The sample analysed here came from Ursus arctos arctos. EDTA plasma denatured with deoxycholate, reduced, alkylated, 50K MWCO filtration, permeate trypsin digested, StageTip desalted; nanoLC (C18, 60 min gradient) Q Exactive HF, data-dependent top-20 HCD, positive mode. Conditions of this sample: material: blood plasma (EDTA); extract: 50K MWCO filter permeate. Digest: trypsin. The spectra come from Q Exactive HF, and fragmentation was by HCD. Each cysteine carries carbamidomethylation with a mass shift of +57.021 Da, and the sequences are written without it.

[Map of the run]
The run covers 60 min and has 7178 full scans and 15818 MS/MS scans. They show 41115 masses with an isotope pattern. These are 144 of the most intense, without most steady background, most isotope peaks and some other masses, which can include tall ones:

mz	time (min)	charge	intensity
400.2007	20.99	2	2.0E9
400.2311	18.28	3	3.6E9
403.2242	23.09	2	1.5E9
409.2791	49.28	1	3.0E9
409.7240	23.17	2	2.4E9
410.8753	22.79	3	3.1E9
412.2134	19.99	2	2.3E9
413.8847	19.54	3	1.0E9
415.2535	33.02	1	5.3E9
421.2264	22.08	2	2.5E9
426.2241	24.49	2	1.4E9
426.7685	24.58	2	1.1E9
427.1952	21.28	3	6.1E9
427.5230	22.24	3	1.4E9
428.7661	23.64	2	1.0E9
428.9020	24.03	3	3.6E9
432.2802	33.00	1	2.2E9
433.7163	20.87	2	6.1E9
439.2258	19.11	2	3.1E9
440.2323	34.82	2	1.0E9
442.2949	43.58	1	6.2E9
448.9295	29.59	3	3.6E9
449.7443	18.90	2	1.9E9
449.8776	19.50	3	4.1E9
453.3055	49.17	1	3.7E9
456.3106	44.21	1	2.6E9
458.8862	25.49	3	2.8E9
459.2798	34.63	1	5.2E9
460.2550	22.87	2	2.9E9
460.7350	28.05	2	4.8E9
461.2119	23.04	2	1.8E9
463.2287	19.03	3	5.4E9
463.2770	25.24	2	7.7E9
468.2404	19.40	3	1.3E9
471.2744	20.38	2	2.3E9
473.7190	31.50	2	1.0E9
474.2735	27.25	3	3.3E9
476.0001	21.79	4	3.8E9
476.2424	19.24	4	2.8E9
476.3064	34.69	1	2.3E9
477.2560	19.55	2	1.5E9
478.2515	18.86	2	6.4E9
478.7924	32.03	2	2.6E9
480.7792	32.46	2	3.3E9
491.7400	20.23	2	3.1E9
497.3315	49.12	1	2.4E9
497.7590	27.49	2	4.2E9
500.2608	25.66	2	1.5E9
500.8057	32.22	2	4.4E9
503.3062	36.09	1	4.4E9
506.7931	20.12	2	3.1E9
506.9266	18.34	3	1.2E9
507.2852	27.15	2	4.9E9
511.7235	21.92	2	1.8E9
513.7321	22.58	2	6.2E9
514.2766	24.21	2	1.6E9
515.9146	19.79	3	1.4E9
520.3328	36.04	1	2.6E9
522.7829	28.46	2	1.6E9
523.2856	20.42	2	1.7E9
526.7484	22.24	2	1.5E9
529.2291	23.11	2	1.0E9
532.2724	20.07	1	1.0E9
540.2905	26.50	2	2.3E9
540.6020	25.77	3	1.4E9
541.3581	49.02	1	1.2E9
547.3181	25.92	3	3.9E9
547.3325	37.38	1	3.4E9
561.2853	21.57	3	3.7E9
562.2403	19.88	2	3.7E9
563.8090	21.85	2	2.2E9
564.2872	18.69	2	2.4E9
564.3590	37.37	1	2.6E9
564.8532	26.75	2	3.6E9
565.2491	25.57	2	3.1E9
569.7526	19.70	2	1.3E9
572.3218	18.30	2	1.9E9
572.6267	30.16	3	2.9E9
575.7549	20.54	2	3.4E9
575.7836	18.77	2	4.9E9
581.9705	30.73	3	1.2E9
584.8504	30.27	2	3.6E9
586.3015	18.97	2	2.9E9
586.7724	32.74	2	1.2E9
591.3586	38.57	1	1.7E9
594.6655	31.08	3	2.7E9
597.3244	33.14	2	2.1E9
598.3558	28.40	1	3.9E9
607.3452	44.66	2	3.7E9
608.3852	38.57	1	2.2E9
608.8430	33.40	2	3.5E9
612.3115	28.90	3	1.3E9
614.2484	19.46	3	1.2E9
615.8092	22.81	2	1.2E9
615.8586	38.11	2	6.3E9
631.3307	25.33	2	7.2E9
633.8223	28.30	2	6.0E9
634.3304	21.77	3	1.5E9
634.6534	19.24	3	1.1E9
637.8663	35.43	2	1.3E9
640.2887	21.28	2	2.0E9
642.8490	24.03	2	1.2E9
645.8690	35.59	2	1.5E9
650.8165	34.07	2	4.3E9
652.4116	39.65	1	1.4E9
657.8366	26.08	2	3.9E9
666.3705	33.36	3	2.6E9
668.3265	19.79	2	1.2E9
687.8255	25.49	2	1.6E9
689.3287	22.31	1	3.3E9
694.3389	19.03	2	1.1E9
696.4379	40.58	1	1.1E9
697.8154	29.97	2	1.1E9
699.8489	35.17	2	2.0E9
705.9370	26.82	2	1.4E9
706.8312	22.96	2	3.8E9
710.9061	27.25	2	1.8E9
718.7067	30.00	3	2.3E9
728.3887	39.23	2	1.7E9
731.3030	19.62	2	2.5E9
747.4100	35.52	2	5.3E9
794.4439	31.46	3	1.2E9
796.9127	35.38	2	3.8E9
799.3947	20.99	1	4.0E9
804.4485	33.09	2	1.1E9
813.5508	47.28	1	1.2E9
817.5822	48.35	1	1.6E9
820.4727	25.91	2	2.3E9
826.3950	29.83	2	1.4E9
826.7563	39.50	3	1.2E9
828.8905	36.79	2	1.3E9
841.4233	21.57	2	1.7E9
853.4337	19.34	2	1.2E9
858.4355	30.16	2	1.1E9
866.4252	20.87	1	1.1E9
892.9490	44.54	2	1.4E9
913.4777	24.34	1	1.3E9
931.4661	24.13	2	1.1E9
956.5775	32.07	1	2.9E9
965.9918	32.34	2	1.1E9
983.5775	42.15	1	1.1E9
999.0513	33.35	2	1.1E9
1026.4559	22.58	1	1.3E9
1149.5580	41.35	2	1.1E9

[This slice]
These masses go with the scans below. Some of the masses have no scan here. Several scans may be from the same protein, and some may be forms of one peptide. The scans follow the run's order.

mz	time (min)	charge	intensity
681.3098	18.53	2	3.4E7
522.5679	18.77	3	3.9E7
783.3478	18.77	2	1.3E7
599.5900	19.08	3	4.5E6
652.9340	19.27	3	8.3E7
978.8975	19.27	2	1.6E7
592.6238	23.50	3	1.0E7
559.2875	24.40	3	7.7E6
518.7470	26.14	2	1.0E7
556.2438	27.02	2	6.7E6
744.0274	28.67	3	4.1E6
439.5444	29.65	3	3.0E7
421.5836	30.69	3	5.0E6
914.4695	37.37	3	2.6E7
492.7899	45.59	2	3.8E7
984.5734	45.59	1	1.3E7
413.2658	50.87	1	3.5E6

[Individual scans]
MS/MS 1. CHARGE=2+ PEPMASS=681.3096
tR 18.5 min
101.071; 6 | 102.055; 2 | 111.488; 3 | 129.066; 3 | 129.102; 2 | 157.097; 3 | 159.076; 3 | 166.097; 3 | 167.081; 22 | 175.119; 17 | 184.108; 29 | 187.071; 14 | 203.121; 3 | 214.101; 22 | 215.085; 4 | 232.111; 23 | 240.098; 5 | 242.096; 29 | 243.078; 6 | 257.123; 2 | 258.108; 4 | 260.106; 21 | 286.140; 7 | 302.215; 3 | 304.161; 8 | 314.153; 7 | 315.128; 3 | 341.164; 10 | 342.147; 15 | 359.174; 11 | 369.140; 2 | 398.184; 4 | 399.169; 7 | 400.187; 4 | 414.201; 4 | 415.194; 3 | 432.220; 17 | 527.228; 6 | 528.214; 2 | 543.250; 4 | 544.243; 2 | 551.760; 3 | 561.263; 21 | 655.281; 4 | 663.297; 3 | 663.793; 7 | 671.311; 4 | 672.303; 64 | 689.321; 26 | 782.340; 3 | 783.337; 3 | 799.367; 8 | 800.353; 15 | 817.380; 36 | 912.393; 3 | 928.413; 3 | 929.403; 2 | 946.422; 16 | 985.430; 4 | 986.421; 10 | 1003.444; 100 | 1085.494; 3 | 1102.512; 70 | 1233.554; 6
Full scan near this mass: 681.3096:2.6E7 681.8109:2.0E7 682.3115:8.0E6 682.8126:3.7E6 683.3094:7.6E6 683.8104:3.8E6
Match: QMVGEQQEQER
Assignment confidence: confident
Also possible: -
Source protein: Alpha-hemoglobin-stabilizing protein (AHSP, A0A452R912, Ursus americanus)
Annotated peaks:
101.071; 6 <a1> | 102.055; 2 <immonium E> | 111.488; 3 <?> | 129.066; 3 <?> | 129.102; 2 <internal-VG-CO> | 157.097; 3 <internal-VG> | 159.076; 3 <internal-GE-CO> | 166.097; 3 <?> | 167.081; 22 <?> | 175.119; 17 <y1> | 184.108; 29 <?> | 187.071; 14 <internal-GE> | 203.121; 3 <?> | 214.101; 22 <?> | 215.085; 4 <?> | 232.111; 23 <a2> | 240.098; 5 <internal-EQ-H2O> | 242.096; 29 <b2-H2O> | 243.078; 6 <b2-NH3> | 257.123; 2 <internal-QQ> | 258.108; 4 <internal-EQ> | 260.106; 21 <b2> | 286.140; 7 <internal-VGE> | 302.215; 3 <?> | 304.161; 8 <y2> | 314.153; 7 <?> | 315.128; 3 <internal-GEQ> | 341.164; 10 <b3-H2O> | 342.147; 15 <b3-NH3> | 359.174; 11 <b3> | 369.140; 2 <?> | 398.184; 4 <b4-H2O> | 399.169; 7 <b4-NH3> | 400.187; 4 <y6-H2O++> | 414.201; 4 <internal-VGEQ> | 415.194; 3 <y3-NH3> | 432.220; 17 <y3> | 527.228; 6 <b5-H2O> | 528.214; 2 <b5-NH3> | 543.250; 4 <y4-H2O> | 544.243; 2 <?> | 551.760; 3 <y9++> | 561.263; 21 <y4> | 655.281; 4 <b6-H2O> | 663.297; 3 <?> | 663.793; 7 <?> | 671.311; 4 <y5-H2O> | 672.303; 64 <precursor-H2O++> | 689.321; 26 <y5> | 782.340; 3 <?> | 783.337; 3 <?> | 799.367; 8 <y6-H2O> | 800.353; 15 <y6-NH3> | 817.380; 36 <y6> | 912.393; 3 <b8-H2O> | 928.413; 3 <y7-H2O> | 929.403; 2 <y7-NH3> | 946.422; 16 <y7> | 985.430; 4 <y8-H2O> | 986.421; 10 <y8-NH3> | 1003.444; 100 <y8> | 1085.494; 3 <y9-NH3> | 1102.512; 70 <y9> | 1233.554; 6 <y10>

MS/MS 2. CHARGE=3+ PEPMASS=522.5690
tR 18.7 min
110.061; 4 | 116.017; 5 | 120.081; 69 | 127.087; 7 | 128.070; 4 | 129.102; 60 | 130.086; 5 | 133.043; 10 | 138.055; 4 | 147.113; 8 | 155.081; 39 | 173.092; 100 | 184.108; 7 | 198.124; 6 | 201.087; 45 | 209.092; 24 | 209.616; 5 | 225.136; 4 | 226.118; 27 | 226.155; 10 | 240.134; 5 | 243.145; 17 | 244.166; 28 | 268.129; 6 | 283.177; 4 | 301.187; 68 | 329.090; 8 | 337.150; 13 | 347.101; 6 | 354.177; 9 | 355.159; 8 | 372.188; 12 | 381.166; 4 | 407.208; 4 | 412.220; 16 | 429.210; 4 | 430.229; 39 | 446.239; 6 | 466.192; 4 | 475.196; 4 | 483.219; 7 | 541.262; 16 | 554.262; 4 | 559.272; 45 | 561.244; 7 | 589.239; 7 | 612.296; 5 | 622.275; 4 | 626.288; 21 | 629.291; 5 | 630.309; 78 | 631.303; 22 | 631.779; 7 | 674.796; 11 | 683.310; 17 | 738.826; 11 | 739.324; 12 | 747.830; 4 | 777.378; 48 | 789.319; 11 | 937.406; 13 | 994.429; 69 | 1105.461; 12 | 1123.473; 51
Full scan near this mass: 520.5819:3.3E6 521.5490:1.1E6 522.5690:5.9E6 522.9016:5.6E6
Match: AENKEGCFAEEGPK
Assignment confidence: confident
Also possible: -
Source protein: Albumin (ALB, A0A384C9B0, Ursus maritimus)
Annotated peaks:
110.061; 4 <?> | 116.017; 5 <?> | 120.081; 69 <immonium F> | 127.087; 7 <internal-GP-CO> | 128.070; 4 <?> | 129.102; 60 <y1-H2O> | 130.086; 5 <y1-NH3> | 133.043; 10 <immonium C(cam)> | 138.055; 4 <?> | 147.113; 8 <y1> | 155.081; 39 <internal-GP> | 173.092; 100 <a2> | 184.108; 7 <?> | 198.124; 6 <?> | 201.087; 45 <b2> | 209.092; 24 <?> | 209.616; 5 <?> | 225.136; 4 <?> | 226.118; 27 <?> | 226.155; 10 <y2-H2O> | 240.134; 5 <?> | 243.145; 17 <internal-NK> | 244.166; 28 <y2> | 268.129; 6 <?> | 283.177; 4 <y3-H2O> | 301.187; 68 <y3> | 329.090; 8 <internal-EGC-H2O> | 337.150; 13 <?> | 347.101; 6 <internal-EGC> | 354.177; 9 <internal-ENK-H2O> | 355.159; 8 <?> | 372.188; 12 <internal-ENK> | 381.166; 4 <?> | 407.208; 4 <?> | 412.220; 16 <y4-H2O> | 429.210; 4 <internal-NKEG> | 430.229; 39 <y4> | 446.239; 6 <?> | 466.192; 4 <?> | 475.196; 4 <internal-KEGC> | 483.219; 7 <?> | 541.262; 16 <y5-H2O> | 554.262; 4 <b5-H2O> | 559.272; 45 <y5> | 561.244; 7 <?> | 589.239; 7 <?> | 612.296; 5 <y6-H2O> | 622.275; 4 <?> | 626.288; 21 <y11++> | 629.291; 5 <b6> | 630.309; 78 <y6> | 631.303; 22 <?> | 631.779; 7 <?> | 674.796; 11 <y12-NH3++> | 683.310; 17 <y12++> | 738.826; 11 <y13-H2O++> | 739.324; 12 <y13-H2O++ isotope> | 747.830; 4 <y13++> | 777.378; 48 <y7> | 789.319; 11 <b7> | 937.406; 13 <y8> | 994.429; 69 <y9> | 1105.461; 12 <y10-H2O> | 1123.473; 51 <y10>

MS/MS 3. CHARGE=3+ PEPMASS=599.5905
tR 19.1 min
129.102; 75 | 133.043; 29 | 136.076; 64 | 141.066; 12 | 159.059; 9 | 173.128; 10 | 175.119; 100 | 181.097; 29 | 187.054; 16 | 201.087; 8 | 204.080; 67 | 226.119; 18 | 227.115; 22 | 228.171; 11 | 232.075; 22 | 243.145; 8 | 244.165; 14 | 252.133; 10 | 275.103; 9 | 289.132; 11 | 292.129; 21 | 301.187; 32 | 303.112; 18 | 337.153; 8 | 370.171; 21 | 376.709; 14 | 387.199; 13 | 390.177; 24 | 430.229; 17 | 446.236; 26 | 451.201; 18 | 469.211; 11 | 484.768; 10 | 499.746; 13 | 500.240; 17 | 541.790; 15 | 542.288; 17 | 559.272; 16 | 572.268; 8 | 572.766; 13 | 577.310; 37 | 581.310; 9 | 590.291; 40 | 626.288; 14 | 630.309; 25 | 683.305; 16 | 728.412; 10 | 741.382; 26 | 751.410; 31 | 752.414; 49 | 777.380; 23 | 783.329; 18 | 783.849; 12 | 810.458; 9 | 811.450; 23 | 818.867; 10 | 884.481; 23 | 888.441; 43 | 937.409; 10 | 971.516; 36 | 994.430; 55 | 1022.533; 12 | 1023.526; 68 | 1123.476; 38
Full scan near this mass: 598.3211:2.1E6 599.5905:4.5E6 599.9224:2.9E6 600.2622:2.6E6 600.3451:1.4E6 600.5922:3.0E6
Compared with scan 2, this peptide measures about 231.06 Da heavier. Shared peaks include that scan's y5, y6, y7, y8, y9, y10, y11++ and y12++.
Match: CAAENKEGCFAEEGPK
Assignment confidence: confident
Also possible: -
Source protein: Albumin (ALB, A0A384C9B0, Ursus maritimus)
Annotated peaks:
129.102; 75 <y1-H2O> | 133.043; 29 <a1> | 136.076; 64 <?> | 141.066; 12 <?> | 159.059; 9 <?> | 173.128; 10 <?> | 175.119; 100 <?> | 181.097; 29 <?> | 187.054; 16 <?> | 201.087; 8 <?> | 204.080; 67 <a2> | 226.119; 18 <?> | 227.115; 22 <?> | 228.171; 11 <?> | 232.075; 22 <b2> | 243.145; 8 <?> | 244.165; 14 <y2> | 252.133; 10 <?> | 275.103; 9 <?> | 289.132; 11 <?> | 292.129; 21 <?> | 301.187; 32 <y3> | 303.112; 18 <b3> | 337.153; 8 <?> | 370.171; 21 <?> | 376.709; 14 <?> | 387.199; 13 <?> | 390.177; 24 <?> | 430.229; 17 <y4> | 446.236; 26 <?> | 451.201; 18 <?> | 469.211; 11 <y8++> | 484.768; 10 <?> | 499.746; 13 <?> | 500.240; 17 <?> | 541.790; 15 <?> | 542.288; 17 <?> | 559.272; 16 <y5> | 572.268; 8 <?> | 572.766; 13 <?> | 577.310; 37 <?> | 581.310; 9 <?> | 590.291; 40 <?> | 626.288; 14 <y11++> | 630.309; 25 <y6> | 683.305; 16 <y12++> | 728.412; 10 <?> | 741.382; 26 <?> | 751.410; 31 <?> | 752.414; 49 <?> | 777.380; 23 <y7> | 783.329; 18 <?> | 783.849; 12 <?> | 810.458; 9 <?> | 811.450; 23 <?> | 818.867; 10 <y15++> | 884.481; 23 <?> | 888.441; 43 <?> | 937.409; 10 <y8> | 971.516; 36 <?> | 994.430; 55 <y9> | 1022.533; 12 <?> | 1023.526; 68 <?> | 1123.476; 38 <y10>

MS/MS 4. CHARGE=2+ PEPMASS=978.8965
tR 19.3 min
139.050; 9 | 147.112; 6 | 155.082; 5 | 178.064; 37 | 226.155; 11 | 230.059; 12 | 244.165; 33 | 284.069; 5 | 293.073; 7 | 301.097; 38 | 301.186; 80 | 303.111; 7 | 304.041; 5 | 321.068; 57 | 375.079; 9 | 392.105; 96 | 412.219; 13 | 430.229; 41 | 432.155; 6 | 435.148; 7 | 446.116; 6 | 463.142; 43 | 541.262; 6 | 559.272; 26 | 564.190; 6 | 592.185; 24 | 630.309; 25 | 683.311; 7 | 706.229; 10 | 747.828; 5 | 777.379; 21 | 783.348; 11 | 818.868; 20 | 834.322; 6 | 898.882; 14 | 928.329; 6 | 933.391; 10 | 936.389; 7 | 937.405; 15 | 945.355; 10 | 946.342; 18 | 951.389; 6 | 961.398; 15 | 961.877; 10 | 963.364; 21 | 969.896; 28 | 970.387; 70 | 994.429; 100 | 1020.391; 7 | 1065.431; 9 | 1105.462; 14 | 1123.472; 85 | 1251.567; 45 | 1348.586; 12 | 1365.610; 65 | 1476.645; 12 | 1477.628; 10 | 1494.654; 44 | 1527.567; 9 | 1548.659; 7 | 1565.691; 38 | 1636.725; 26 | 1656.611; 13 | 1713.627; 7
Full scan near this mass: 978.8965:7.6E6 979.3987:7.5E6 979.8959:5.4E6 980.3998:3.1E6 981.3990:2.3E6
Against scan 3, the neutral mass is about 160.03 Da heavier. Recurring here: that scan's y5, y6, y7, y8, y9, y10, y12++ and y15++. Shifted by that mass: scan 3's b2 to 392.105 (b3 here), b3 to 463.142 (b4 here).
Match: CCAAENKEGCFAEEGPK
Assignment confidence: confident
Also possible: -
Source protein: Albumin (ALB, A0A384C9B0, Ursus maritimus)
Annotated peaks:
139.050; 9 <?> | 147.112; 6 <y1> | 155.082; 5 <internal-GP> | 178.064; 37 <?> | 226.155; 11 <y2-H2O> | 230.059; 12 <?> | 244.165; 33 <y2> | 284.069; 5 <?> | 293.073; 7 <a2> | 301.097; 38 <?> | 301.186; 80 <y3> | 303.111; 7 <internal-CAA> | 304.041; 5 <?> | 321.068; 57 <b2> | 375.079; 9 <?> | 392.105; 96 <b3> | 412.219; 13 <y4-H2O> | 430.229; 41 <y4> | 432.155; 6 <internal-CAAE> | 435.148; 7 <a4> | 446.116; 6 <?> | 463.142; 43 <b4> | 541.262; 6 <y5-H2O> | 559.272; 26 <y5> | 564.190; 6 <a5> | 592.185; 24 <b5> | 630.309; 25 <y6> | 683.311; 7 <y12++> | 706.229; 10 <b6> | 747.828; 5 <y13++> | 777.379; 21 <y7> | 783.348; 11 <y14++> | 818.868; 20 <y15++> | 834.322; 6 <b7> | 898.882; 14 <y16++> | 928.329; 6 <?> | 933.391; 10 <?> | 936.389; 7 <?> | 937.405; 15 <y8> | 945.355; 10 <b8-H2O> | 946.342; 18 <b8-NH3> | 951.389; 6 <?> | 961.398; 15 <?> | 961.877; 10 <?> | 963.364; 21 <b8> | 969.896; 28 <precursor-H2O++> | 970.387; 70 <precursor-NH3++> | 994.429; 100 <y9> | 1020.391; 7 <b9> | 1065.431; 9 <?> | 1105.462; 14 <y10-H2O> | 1123.472; 85 <y10> | 1251.567; 45 <y11> | 1348.586; 12 <y12-NH3> | 1365.610; 65 <y12> | 1476.645; 12 <y13-H2O> | 1477.628; 10 <y13-NH3> | 1494.654; 44 <y13> | 1527.567; 9 <b13> | 1548.659; 7 <y14-NH3> | 1565.691; 38 <y14> | 1636.725; 26 <y15> | 1656.611; 13 <b14> | 1713.627; 7 <b15>

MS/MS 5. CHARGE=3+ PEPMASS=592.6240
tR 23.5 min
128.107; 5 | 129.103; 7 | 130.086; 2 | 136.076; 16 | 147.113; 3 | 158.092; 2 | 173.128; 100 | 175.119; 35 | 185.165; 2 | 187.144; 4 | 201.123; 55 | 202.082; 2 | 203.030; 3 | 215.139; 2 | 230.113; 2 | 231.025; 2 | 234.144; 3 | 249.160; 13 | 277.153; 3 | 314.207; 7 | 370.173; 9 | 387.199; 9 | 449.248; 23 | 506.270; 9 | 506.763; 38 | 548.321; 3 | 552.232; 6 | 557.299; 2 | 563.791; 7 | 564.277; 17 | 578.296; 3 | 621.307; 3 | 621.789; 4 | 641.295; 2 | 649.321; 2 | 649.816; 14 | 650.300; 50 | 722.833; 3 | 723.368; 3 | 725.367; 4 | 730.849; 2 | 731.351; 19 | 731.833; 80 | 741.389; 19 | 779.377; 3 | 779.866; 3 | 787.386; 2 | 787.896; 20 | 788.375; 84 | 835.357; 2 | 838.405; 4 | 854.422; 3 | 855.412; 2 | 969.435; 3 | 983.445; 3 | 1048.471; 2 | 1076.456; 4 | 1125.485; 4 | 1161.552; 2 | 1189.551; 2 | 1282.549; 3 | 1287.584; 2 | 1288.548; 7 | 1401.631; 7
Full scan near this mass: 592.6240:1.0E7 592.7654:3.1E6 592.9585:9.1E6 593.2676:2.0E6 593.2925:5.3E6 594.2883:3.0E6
Match: TVIYGDN(+0.98)DRPSGIPDR
Assignment confidence: confident
Also possible: -
Source protein: Ig-like domain-containing protein (A0A452TR62, Ursus maritimus)
Annotated peaks:
128.107; 5 <?> | 129.103; 7 <?> | 130.086; 2 <?> | 136.076; 16 <immonium Y> | 147.113; 3 <?> | 158.092; 2 <y1-NH3> | 173.128; 100 <a2> | 175.119; 35 <y1> | 185.165; 2 <?> | 187.144; 4 <?> | 201.123; 55 <b2> | 202.082; 2 <?> | 203.030; 3 <?> | 215.139; 2 <?> | 230.113; 2 <?> | 231.025; 2 <?> | 234.144; 3 <?> | 249.160; 13 <internal-IY-CO> | 277.153; 3 <internal-IY> | 314.207; 7 <b3> | 370.173; 9 <y3-NH3> | 387.199; 9 <y3> | 449.248; 23 <y8++> | 506.270; 9 <?> | 506.763; 38 <y9++> | 548.321; 3 <?> | 552.232; 6 <?> | 557.299; 2 <y5> | 563.791; 7 <?> | 564.277; 17 <y10++> | 578.296; 3 <?> | 621.307; 3 <?> | 621.789; 4 <y11++> | 641.295; 2 <y12-H2O++> | 649.321; 2 <b6> | 649.816; 14 <?> | 650.300; 50 <y12++> | 722.833; 3 <y13-H2O++> | 723.368; 3 <?> | 725.367; 4 <?> | 730.849; 2 <?> | 731.351; 19 <?> | 731.833; 80 <y13++> | 741.389; 19 <y7> | 779.377; 3 <y14-H2O++> | 779.866; 3 <y14-NH3++> | 787.386; 2 <?> | 787.896; 20 <?> | 788.375; 84 <y14++> | 835.357; 2 <?> | 838.405; 4 <?> | 854.422; 3 <?> | 855.412; 2 <?> | 969.435; 3 <?> | 983.445; 3 <?> | 1048.471; 2 <?> | 1076.456; 4 <?> | 1125.485; 4 <?> | 1161.552; 2 <?> | 1189.551; 2 <?> | 1282.549; 3 <?> | 1287.584; 2 <?> | 1288.548; 7 <?> | 1401.631; 7 <?>

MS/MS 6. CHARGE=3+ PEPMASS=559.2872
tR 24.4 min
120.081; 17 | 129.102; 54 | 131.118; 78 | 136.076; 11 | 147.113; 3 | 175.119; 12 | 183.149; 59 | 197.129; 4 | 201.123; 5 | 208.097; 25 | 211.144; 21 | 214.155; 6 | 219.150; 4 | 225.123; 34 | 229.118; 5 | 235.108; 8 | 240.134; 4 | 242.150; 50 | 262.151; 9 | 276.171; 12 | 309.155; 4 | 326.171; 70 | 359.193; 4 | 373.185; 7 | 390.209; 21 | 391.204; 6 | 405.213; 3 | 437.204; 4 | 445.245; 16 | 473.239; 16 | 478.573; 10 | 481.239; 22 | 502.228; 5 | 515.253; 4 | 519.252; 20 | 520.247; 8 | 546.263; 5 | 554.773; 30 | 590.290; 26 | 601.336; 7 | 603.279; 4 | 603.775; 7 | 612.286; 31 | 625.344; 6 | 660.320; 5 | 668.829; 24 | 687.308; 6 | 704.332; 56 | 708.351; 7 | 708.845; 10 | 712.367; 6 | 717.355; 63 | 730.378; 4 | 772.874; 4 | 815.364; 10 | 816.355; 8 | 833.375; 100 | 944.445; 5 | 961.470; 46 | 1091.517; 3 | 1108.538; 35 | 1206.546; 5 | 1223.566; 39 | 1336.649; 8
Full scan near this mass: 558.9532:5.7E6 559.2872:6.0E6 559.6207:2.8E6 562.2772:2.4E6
Match: unidentified

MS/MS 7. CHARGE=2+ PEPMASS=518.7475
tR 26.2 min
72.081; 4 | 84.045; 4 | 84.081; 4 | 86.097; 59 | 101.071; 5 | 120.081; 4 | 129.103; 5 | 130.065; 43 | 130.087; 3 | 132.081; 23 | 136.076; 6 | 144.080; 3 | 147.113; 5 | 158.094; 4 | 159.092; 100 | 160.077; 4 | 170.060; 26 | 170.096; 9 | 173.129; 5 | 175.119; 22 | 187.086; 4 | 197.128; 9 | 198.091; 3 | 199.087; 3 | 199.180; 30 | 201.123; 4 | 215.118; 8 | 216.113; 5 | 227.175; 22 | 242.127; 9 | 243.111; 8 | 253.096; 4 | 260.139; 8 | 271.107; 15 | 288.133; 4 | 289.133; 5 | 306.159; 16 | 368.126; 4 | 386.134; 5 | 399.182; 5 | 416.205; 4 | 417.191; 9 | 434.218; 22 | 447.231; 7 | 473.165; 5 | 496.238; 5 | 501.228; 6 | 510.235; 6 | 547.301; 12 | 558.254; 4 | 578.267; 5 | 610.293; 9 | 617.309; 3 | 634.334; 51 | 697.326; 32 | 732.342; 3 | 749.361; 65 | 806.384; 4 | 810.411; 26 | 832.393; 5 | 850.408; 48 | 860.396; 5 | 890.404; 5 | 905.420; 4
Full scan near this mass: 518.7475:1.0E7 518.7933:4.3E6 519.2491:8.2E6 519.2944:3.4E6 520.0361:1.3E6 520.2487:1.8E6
Match: WTDSLQMR
Assignment confidence: confident
Also possible: -
Source protein: Alpha-1-antichymotrypsin isoform X1 (SERPINA3, A0A384CNB1, Ursus maritimus)
Annotated peaks:
72.081; 4 <?> | 84.045; 4 <immonium Q-NH3> | 84.081; 4 <?> | 86.097; 59 <immonium L/I> | 101.071; 5 <immonium Q> | 120.081; 4 <?> | 129.103; 5 <?> | 130.065; 43 <?> | 130.087; 3 <?> | 132.081; 23 <?> | 136.076; 6 <?> | 144.080; 3 <?> | 147.113; 5 <?> | 158.094; 4 <y1-NH3> | 159.092; 100 <immonium W> | 160.077; 4 <?> | 170.060; 26 <?> | 170.096; 9 <?> | 173.129; 5 <internal-SL-CO> | 175.119; 22 <y1> | 187.086; 4 <?> | 197.128; 9 <?> | 198.091; 3 <?> | 199.087; 3 <?> | 199.180; 30 <?> | 201.123; 4 <internal-SL> | 215.118; 8 <?> | 216.113; 5 <?> | 227.175; 22 <?> | 242.127; 9 <?> | 243.111; 8 <?> | 253.096; 4 <?> | 260.139; 8 <a2> | 271.107; 15 <?> | 288.133; 4 <b2> | 289.133; 5 <y2-NH3> | 306.159; 16 <y2> | 368.126; 4 <?> | 386.134; 5 <?> | 399.182; 5 <?> | 416.205; 4 <y3-H2O> | 417.191; 9 <y3-NH3> | 434.218; 22 <y3> | 447.231; 7 <?> | 473.165; 5 <?> | 496.238; 5 <?> | 501.228; 6 <?> | 510.235; 6 <precursor-NH3++> | 547.301; 12 <y4> | 558.254; 4 <?> | 578.267; 5 <?> | 610.293; 9 <?> | 617.309; 3 <y5-NH3> | 634.334; 51 <y5> | 697.326; 32 <?> | 732.342; 3 <?> | 749.361; 65 <y6> | 806.384; 4 <?> | 810.411; 26 <?> | 832.393; 5 <y7-H2O> | 850.408; 48 <y7> | 860.396; 5 <?> | 890.404; 5 <?> | 905.420; 4 <?>

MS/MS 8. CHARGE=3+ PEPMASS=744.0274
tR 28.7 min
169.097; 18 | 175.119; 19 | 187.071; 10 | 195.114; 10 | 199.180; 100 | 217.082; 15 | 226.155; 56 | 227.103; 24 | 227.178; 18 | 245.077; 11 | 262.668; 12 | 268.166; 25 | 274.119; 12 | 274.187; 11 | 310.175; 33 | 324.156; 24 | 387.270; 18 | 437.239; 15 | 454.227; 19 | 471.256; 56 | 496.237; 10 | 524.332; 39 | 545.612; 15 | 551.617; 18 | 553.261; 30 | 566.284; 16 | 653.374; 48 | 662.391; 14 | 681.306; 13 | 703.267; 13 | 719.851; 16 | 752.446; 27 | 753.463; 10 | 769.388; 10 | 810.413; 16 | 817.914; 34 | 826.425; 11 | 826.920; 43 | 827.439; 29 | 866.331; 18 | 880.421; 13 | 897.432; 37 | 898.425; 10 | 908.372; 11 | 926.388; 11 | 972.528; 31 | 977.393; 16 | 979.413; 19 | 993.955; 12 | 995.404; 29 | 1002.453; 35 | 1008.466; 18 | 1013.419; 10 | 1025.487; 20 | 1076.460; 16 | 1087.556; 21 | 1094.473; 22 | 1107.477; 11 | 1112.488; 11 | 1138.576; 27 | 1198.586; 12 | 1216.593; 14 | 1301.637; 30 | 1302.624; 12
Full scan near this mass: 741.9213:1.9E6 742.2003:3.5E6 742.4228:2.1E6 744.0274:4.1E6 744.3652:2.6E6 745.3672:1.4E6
Match: LIDEYGTHYLQSGSLGGEYK
Assignment confidence: confident
Also possible: -
Source protein: Complement component C7 (C7, A0A452RW50, Ursus americanus)
Annotated peaks:
169.097; 18 <?> | 175.119; 19 <?> | 187.071; 10 <?> | 195.114; 10 <?> | 199.180; 100 <a2> | 217.082; 15 <?> | 226.155; 56 <?> | 227.103; 24 <?> | 227.178; 18 <b2> | 245.077; 11 <?> | 262.668; 12 <?> | 268.166; 25 <?> | 274.119; 12 <?> | 274.187; 11 <?> | 310.175; 33 <y2> | 324.156; 24 <?> | 387.270; 18 <?> | 437.239; 15 <?> | 454.227; 19 <?> | 471.256; 56 <?> | 496.237; 10 <y4> | 524.332; 39 <?> | 545.612; 15 <?> | 551.617; 18 <?> | 553.261; 30 <y5> | 566.284; 16 <?> | 653.374; 48 <?> | 662.391; 14 <?> | 681.306; 13 <?> | 703.267; 13 <?> | 719.851; 16 <y13++> | 752.446; 27 <?> | 753.463; 10 <?> | 769.388; 10 <?> | 810.413; 16 <?> | 817.914; 34 <?> | 826.425; 11 <?> | 826.920; 43 <?> | 827.439; 29 <?> | 866.331; 18 <?> | 880.421; 13 <y16++> | 897.432; 37 <y9> | 898.425; 10 <?> | 908.372; 11 <?> | 926.388; 11 <?> | 972.528; 31 <?> | 977.393; 16 <?> | 979.413; 19 <?> | 993.955; 12 <?> | 995.404; 29 <?> | 1002.453; 35 <y18++> | 1008.466; 18 <y10-NH3> | 1013.419; 10 <?> | 1025.487; 20 <y10> | 1076.460; 16 <?> | 1087.556; 21 <?> | 1094.473; 22 <?> | 1107.477; 11 <?> | 1112.488; 11 <?> | 1138.576; 27 <y11> | 1198.586; 12 <?> | 1216.593; 14 <?> | 1301.637; 30 <y12> | 1302.624; 12 <?>

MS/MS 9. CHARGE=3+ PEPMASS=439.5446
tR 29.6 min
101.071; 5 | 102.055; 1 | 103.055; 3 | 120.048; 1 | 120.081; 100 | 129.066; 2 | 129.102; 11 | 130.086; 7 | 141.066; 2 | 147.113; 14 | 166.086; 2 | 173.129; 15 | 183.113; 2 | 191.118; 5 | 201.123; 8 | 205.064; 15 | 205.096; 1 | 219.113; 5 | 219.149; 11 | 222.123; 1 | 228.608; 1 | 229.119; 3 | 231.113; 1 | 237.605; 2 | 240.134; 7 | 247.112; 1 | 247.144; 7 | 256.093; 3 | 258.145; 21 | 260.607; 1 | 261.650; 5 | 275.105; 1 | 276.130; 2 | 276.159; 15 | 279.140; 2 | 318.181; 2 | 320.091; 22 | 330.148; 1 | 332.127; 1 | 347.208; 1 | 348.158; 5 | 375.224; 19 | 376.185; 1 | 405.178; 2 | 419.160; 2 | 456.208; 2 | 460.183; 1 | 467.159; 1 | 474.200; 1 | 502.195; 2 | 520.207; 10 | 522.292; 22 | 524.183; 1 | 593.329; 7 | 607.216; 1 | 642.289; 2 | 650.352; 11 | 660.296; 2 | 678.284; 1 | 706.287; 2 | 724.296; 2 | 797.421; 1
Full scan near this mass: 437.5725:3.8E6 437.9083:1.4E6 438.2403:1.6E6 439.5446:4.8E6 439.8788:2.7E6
Match: unassigned

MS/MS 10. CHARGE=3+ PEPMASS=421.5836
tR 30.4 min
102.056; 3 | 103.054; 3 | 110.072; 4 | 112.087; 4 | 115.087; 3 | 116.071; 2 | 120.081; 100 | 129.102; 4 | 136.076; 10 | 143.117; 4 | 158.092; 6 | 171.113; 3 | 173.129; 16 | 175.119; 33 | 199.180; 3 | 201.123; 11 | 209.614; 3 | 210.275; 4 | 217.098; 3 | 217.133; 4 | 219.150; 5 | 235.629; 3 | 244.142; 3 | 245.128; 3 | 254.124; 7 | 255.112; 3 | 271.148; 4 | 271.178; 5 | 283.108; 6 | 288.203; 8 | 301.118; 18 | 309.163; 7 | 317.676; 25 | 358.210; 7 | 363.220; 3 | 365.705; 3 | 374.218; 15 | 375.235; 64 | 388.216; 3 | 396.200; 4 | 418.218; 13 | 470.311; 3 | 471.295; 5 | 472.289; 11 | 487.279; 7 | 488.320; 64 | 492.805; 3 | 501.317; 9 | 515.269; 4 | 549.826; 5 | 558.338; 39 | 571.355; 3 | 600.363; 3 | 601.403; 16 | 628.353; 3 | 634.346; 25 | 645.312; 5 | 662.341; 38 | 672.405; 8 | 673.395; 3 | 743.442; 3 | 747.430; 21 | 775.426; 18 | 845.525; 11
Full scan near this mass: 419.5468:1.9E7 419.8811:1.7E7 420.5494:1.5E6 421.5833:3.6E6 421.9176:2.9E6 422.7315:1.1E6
Match: FNRPFLLSIR
Assignment confidence: confident
Also possible: -
Source protein: Alpha-1-antichymotrypsin isoform X1 (SERPINA3, A0A384CNB1, Ursus maritimus)
Annotated peaks:
102.056; 3 <?> | 103.054; 3 <?> | 110.072; 4 <?> | 112.087; 4 <immonium R-NH3> | 115.087; 3 <?> | 116.071; 2 <?> | 120.081; 100 <immonium F> | 129.102; 4 <?> | 136.076; 10 <?> | 143.117; 4 <?> | 158.092; 6 <y1-NH3> | 171.113; 3 <?> | 173.129; 16 <internal-LS-CO> | 175.119; 33 <y1> | 199.180; 3 <?> | 201.123; 11 <internal-LS> | 209.614; 3 <b3++> | 210.275; 4 <?> | 217.098; 3 <?> | 217.133; 4 <internal-PF-CO> | 219.150; 5 <?> | 235.629; 3 <?> | 244.142; 3 <?> | 245.128; 3 <internal-PF> | 254.124; 7 <?> | 255.112; 3 <?> | 271.148; 4 <?> | 271.178; 5 <y2-NH3> | 283.108; 6 <?> | 288.203; 8 <y2> | 301.118; 18 <?> | 309.163; 7 <?> | 317.676; 25 <?> | 358.210; 7 <y3-NH3> | 363.220; 3 <?> | 365.705; 3 <?> | 374.218; 15 <?> | 375.235; 64 <y3> | 388.216; 3 <b6++> | 396.200; 4 <?> | 418.218; 13 <b3> | 470.311; 3 <y4-H2O> | 471.295; 5 <y4-NH3> | 472.289; 11 <?> | 487.279; 7 <a4> | 488.320; 64 <y4> | 492.805; 3 <y8-NH3++> | 501.317; 9 <y8++> | 515.269; 4 <b4> | 549.826; 5 <y9-NH3++> | 558.338; 39 <y9++> | 571.355; 3 <?> | 600.363; 3 <?> | 601.403; 16 <y5> | 628.353; 3 <?> | 634.346; 25 <a5> | 645.312; 5 <b5-NH3> | 662.341; 38 <b5> | 672.405; 8 <?> | 673.395; 3 <?> | 743.442; 3 <?> | 747.430; 21 <a6> | 775.426; 18 <b6> | 845.525; 11 <y7>

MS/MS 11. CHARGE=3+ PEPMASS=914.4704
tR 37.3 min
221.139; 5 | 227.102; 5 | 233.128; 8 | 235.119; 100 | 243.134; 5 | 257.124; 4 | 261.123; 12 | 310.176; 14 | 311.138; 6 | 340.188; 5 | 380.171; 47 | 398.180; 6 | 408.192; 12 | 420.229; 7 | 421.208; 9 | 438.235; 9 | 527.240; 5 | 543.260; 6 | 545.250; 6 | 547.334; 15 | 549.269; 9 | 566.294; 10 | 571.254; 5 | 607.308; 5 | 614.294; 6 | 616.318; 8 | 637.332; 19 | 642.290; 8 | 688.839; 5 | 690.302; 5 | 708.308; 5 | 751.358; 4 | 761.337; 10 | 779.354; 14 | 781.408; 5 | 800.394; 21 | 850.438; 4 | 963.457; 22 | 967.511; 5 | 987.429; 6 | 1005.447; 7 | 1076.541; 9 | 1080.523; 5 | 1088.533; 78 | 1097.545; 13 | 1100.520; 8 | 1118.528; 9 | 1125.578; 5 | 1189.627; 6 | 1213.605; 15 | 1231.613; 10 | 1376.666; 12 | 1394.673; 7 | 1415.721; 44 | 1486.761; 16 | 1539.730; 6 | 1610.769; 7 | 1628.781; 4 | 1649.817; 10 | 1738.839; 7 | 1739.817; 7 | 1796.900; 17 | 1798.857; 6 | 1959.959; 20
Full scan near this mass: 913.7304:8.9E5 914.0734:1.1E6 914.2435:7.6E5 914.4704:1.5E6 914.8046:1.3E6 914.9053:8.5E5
Match: no reliable match

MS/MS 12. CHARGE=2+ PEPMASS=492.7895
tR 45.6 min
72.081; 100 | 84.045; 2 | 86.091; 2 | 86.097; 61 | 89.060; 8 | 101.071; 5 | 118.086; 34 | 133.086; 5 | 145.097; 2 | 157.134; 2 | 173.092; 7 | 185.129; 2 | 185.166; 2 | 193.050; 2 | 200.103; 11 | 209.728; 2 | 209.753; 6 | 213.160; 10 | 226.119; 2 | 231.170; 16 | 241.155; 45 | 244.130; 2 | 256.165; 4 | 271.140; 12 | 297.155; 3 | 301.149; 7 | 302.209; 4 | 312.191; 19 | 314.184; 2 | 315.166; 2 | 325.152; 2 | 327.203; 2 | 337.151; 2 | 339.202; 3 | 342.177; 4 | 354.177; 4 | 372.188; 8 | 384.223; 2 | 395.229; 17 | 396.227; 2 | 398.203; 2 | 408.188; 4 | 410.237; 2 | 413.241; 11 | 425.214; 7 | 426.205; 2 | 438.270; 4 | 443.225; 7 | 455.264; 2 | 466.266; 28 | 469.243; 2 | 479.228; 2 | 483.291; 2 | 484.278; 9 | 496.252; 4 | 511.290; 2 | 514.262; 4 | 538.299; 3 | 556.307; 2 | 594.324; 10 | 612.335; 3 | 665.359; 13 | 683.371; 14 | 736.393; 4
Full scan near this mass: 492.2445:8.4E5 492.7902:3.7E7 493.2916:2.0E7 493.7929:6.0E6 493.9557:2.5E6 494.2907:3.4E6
Match: (+27.99)-LVATAQAALV
Assignment confidence: fairly confident
Also possible: -
Source protein: Albumin (ALB, A0A384C9B0, Ursus maritimus)
Annotated peaks:
72.081; 100 <immonium V> | 84.045; 2 <immonium Q-NH3> | 86.091; 2 <?> | 86.097; 61 <immonium L/I> | 89.060; 8 <?> | 101.071; 5 <immonium Q> | 118.086; 34 <y1> | 133.086; 5 <?> | 145.097; 2 <internal-AT-CO> | 157.134; 2 <internal-AL-CO> | 173.092; 7 <internal-AT> | 185.129; 2 <internal-AL> | 185.166; 2 <?> | 193.050; 2 <?> | 200.103; 11 <internal-AQ> | 209.728; 2 <?> | 209.753; 6 <?> | 213.160; 10 <a2> | 226.119; 2 <internal-ATA-H2O> | 231.170; 16 <y2> | 241.155; 45 <b2> | 244.130; 2 <internal-ATA> | 256.165; 4 <internal-AAL> | 271.140; 12 <internal-AQA> | 297.155; 3 <?> | 301.149; 7 <internal-TAQ> | 302.209; 4 <y3> | 312.191; 19 <b3> | 314.184; 2 <?> | 315.166; 2 <?> | 325.152; 2 <?> | 327.203; 2 <?> | 337.151; 2 <?> | 339.202; 3 <?> | 342.177; 4 <internal-AQAA> | 354.177; 4 <?> | 372.188; 8 <internal-ATAQ> | 384.223; 2 <internal-QAAL> | 395.229; 17 <b4-H2O> | 396.227; 2 <?> | 398.203; 2 <?> | 408.188; 4 <?> | 410.237; 2 <?> | 413.241; 11 <b4> | 425.214; 7 <?> | 426.205; 2 <?> | 438.270; 4 <?> | 443.225; 7 <?> | 455.264; 2 <?> | 466.266; 28 <b5-H2O> | 469.243; 2 <?> | 479.228; 2 <?> | 483.291; 2 <?> | 484.278; 9 <b5> | 496.252; 4 <?> | 511.290; 2 <?> | 514.262; 4 <?> | 538.299; 3 <?> | 556.307; 2 <?> | 594.324; 10 <b6-H2O> | 612.335; 3 <b6> | 665.359; 13 <b7-H2O> | 683.371; 14 <b7> | 736.393; 4 <b8-H2O>

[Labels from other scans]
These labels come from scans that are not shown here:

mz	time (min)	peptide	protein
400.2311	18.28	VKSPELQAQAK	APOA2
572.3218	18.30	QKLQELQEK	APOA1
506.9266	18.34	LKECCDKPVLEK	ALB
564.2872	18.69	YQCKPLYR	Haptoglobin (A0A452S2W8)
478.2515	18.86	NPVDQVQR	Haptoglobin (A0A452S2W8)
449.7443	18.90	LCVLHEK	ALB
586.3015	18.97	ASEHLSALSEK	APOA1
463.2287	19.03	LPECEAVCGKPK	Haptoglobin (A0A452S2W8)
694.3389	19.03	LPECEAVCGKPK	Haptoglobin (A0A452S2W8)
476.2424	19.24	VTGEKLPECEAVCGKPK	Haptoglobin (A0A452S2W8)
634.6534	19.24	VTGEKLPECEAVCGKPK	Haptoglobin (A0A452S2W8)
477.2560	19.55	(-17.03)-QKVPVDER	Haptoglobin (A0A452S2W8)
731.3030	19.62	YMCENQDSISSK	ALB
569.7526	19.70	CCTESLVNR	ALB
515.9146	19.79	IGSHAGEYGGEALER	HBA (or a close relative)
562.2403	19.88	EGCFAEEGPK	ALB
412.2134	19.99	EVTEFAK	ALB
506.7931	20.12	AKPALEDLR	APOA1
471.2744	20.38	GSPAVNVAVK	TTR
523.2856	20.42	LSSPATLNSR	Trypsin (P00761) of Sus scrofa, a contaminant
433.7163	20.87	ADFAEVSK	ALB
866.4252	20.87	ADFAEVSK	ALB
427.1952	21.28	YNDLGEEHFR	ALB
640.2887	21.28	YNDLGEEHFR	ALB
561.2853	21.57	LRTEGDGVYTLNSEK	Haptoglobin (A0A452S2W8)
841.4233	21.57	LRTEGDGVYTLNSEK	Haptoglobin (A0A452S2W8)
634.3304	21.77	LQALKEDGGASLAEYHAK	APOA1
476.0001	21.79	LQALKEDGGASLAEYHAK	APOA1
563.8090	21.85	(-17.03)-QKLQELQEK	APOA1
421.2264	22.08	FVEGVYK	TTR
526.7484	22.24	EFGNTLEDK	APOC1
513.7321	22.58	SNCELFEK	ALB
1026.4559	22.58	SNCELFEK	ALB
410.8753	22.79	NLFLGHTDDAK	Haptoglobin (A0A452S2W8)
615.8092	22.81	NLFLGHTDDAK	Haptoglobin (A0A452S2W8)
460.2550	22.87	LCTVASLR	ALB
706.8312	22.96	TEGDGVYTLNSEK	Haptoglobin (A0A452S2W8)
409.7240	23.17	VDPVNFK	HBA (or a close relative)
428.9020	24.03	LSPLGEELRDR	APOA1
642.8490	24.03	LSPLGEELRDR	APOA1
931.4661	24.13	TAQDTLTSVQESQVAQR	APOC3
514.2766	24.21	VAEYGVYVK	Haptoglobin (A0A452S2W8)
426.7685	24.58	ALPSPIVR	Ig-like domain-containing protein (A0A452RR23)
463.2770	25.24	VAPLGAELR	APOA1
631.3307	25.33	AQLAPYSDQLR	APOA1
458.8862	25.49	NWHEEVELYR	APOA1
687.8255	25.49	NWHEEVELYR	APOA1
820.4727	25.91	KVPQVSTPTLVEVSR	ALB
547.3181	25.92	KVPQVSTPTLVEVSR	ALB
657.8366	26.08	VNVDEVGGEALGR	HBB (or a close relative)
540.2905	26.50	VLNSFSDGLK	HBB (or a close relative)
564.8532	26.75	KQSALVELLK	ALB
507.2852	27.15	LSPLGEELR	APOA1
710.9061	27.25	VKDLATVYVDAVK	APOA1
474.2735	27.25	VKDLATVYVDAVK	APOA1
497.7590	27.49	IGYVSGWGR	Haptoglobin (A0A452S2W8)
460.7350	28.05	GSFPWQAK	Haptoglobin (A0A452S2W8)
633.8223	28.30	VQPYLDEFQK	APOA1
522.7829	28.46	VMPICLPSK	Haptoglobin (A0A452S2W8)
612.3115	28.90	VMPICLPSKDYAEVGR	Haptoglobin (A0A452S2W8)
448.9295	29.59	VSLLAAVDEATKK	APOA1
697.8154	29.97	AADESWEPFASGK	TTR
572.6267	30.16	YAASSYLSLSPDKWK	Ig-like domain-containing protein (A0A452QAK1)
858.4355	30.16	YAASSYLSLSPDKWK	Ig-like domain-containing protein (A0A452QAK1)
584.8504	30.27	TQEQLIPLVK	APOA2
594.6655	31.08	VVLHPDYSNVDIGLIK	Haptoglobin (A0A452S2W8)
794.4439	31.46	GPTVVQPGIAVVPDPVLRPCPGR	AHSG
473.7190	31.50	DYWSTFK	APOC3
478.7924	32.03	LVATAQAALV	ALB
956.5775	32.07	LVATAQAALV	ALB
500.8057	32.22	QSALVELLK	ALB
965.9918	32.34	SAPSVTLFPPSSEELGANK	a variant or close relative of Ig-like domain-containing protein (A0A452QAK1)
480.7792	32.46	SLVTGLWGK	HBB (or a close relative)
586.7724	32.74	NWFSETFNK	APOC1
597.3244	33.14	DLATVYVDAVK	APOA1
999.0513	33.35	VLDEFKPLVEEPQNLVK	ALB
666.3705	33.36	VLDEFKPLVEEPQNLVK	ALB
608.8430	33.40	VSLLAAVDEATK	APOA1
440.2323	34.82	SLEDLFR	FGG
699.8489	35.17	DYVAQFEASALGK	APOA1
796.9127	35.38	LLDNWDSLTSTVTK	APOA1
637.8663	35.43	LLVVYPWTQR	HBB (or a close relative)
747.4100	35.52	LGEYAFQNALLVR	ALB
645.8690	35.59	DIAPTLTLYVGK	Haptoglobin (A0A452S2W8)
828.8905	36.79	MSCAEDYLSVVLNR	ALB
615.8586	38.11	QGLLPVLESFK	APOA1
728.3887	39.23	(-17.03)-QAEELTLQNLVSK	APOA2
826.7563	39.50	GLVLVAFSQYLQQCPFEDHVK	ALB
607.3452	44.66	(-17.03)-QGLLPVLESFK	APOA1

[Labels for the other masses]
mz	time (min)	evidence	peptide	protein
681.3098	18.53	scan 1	QMVGEQQEQER	AHSP
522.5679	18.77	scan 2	AENKEGCFAEEGPK	ALB
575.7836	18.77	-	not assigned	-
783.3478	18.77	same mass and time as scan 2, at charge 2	AENKEGCFAEEGPK	ALB
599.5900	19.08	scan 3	CAAENKEGCFAEEGPK	ALB
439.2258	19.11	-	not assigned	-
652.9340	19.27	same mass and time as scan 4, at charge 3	CCAAENKEGCFAEEGPK	ALB
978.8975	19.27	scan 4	CCAAENKEGCFAEEGPK	ALB
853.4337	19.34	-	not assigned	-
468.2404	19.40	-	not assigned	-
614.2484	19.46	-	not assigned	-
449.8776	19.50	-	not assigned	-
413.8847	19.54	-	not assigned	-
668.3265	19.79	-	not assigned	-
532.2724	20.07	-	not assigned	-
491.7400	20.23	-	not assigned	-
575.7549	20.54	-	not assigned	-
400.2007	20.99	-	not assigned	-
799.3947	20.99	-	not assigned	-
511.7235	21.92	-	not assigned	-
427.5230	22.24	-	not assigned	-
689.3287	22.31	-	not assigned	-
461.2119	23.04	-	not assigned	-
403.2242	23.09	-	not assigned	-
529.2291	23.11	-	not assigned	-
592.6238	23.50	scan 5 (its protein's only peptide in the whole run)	TVIYGDN(+0.98)DRPSGIPDR	Ig-like domain-containing protein (A0A452TR62) (rests on one peptide)
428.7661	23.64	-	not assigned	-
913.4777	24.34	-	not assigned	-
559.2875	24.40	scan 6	not assigned	-
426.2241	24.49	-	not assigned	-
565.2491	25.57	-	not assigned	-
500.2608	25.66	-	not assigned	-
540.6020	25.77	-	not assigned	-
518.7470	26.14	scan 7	WTDSLQMR	SERPINA3
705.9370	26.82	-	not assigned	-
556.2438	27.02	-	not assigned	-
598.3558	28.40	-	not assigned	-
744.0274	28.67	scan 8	LIDEYGTHYLQSGSLGGEYK	Complement component C7 (A0A452RW50)
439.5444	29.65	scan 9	not assigned	-
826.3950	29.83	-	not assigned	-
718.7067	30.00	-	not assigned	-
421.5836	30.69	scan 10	FNRPFLLSIR	SERPINA3
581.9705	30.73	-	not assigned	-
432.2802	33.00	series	likely an ethoxylated polymer, in a series 44.026 Da apart in neutral mass	-
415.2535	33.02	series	likely an ethoxylated polymer, in a series 44.026 Da apart in neutral mass	-
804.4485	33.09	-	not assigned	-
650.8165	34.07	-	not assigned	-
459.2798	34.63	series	likely an ethoxylated polymer, in a series 44.026 Da apart in neutral mass	-
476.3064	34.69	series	likely an ethoxylated polymer, in a series 44.026 Da apart in neutral mass	-
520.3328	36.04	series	likely an ethoxylated polymer, in a series 44.026 Da apart in neutral mass	-
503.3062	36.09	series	likely an ethoxylated polymer, in a series 44.026 Da apart in neutral mass	-
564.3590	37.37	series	likely an ethoxylated polymer, in a series 44.026 Da apart in neutral mass	-
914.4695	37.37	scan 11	not assigned	-
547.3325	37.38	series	likely an ethoxylated polymer, in a series 44.026 Da apart in neutral mass	-
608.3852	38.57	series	likely an ethoxylated polymer, in a series 44.026 Da apart in neutral mass	-
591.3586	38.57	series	likely an ethoxylated polymer, in a series 44.026 Da apart in neutral mass	-
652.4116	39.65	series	likely an ethoxylated polymer, in a series 44.026 Da apart in neutral mass	-
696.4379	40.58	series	likely an ethoxylated polymer, in a series 44.026 Da apart in neutral mass	-
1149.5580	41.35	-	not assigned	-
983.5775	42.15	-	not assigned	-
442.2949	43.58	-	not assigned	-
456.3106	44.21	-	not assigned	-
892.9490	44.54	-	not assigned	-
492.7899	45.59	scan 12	(+27.99)-LVATAQAALV	ALB
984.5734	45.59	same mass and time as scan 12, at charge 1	(+27.99)-LVATAQAALV	ALB
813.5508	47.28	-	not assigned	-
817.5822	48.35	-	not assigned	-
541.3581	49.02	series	likely an ethoxylated polymer, in a series 44.026 Da apart in neutral mass	-
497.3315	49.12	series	likely an ethoxylated polymer, in a series 44.026 Da apart in neutral mass	-
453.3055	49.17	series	likely an ethoxylated polymer, in a series 44.026 Da apart in neutral mass	-
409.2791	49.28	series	likely an ethoxylated polymer, in a series 44.026 Da apart in neutral mass	-
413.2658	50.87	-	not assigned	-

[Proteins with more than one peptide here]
- Scans 2, 3, 4 and 12: 4 peptides of Albumin (ALB, A0A384C9B0, Ursus maritimus). These scans cover residues 582-608 of its 608 residues.
- Scans 7 and 10: 2 peptides of Alpha-1-antichymotrypsin isoform X1 (SERPINA3, A0A384CNB1, Ursus maritimus). These scans cover residues 368-375 and 464-473 of its 492 residues.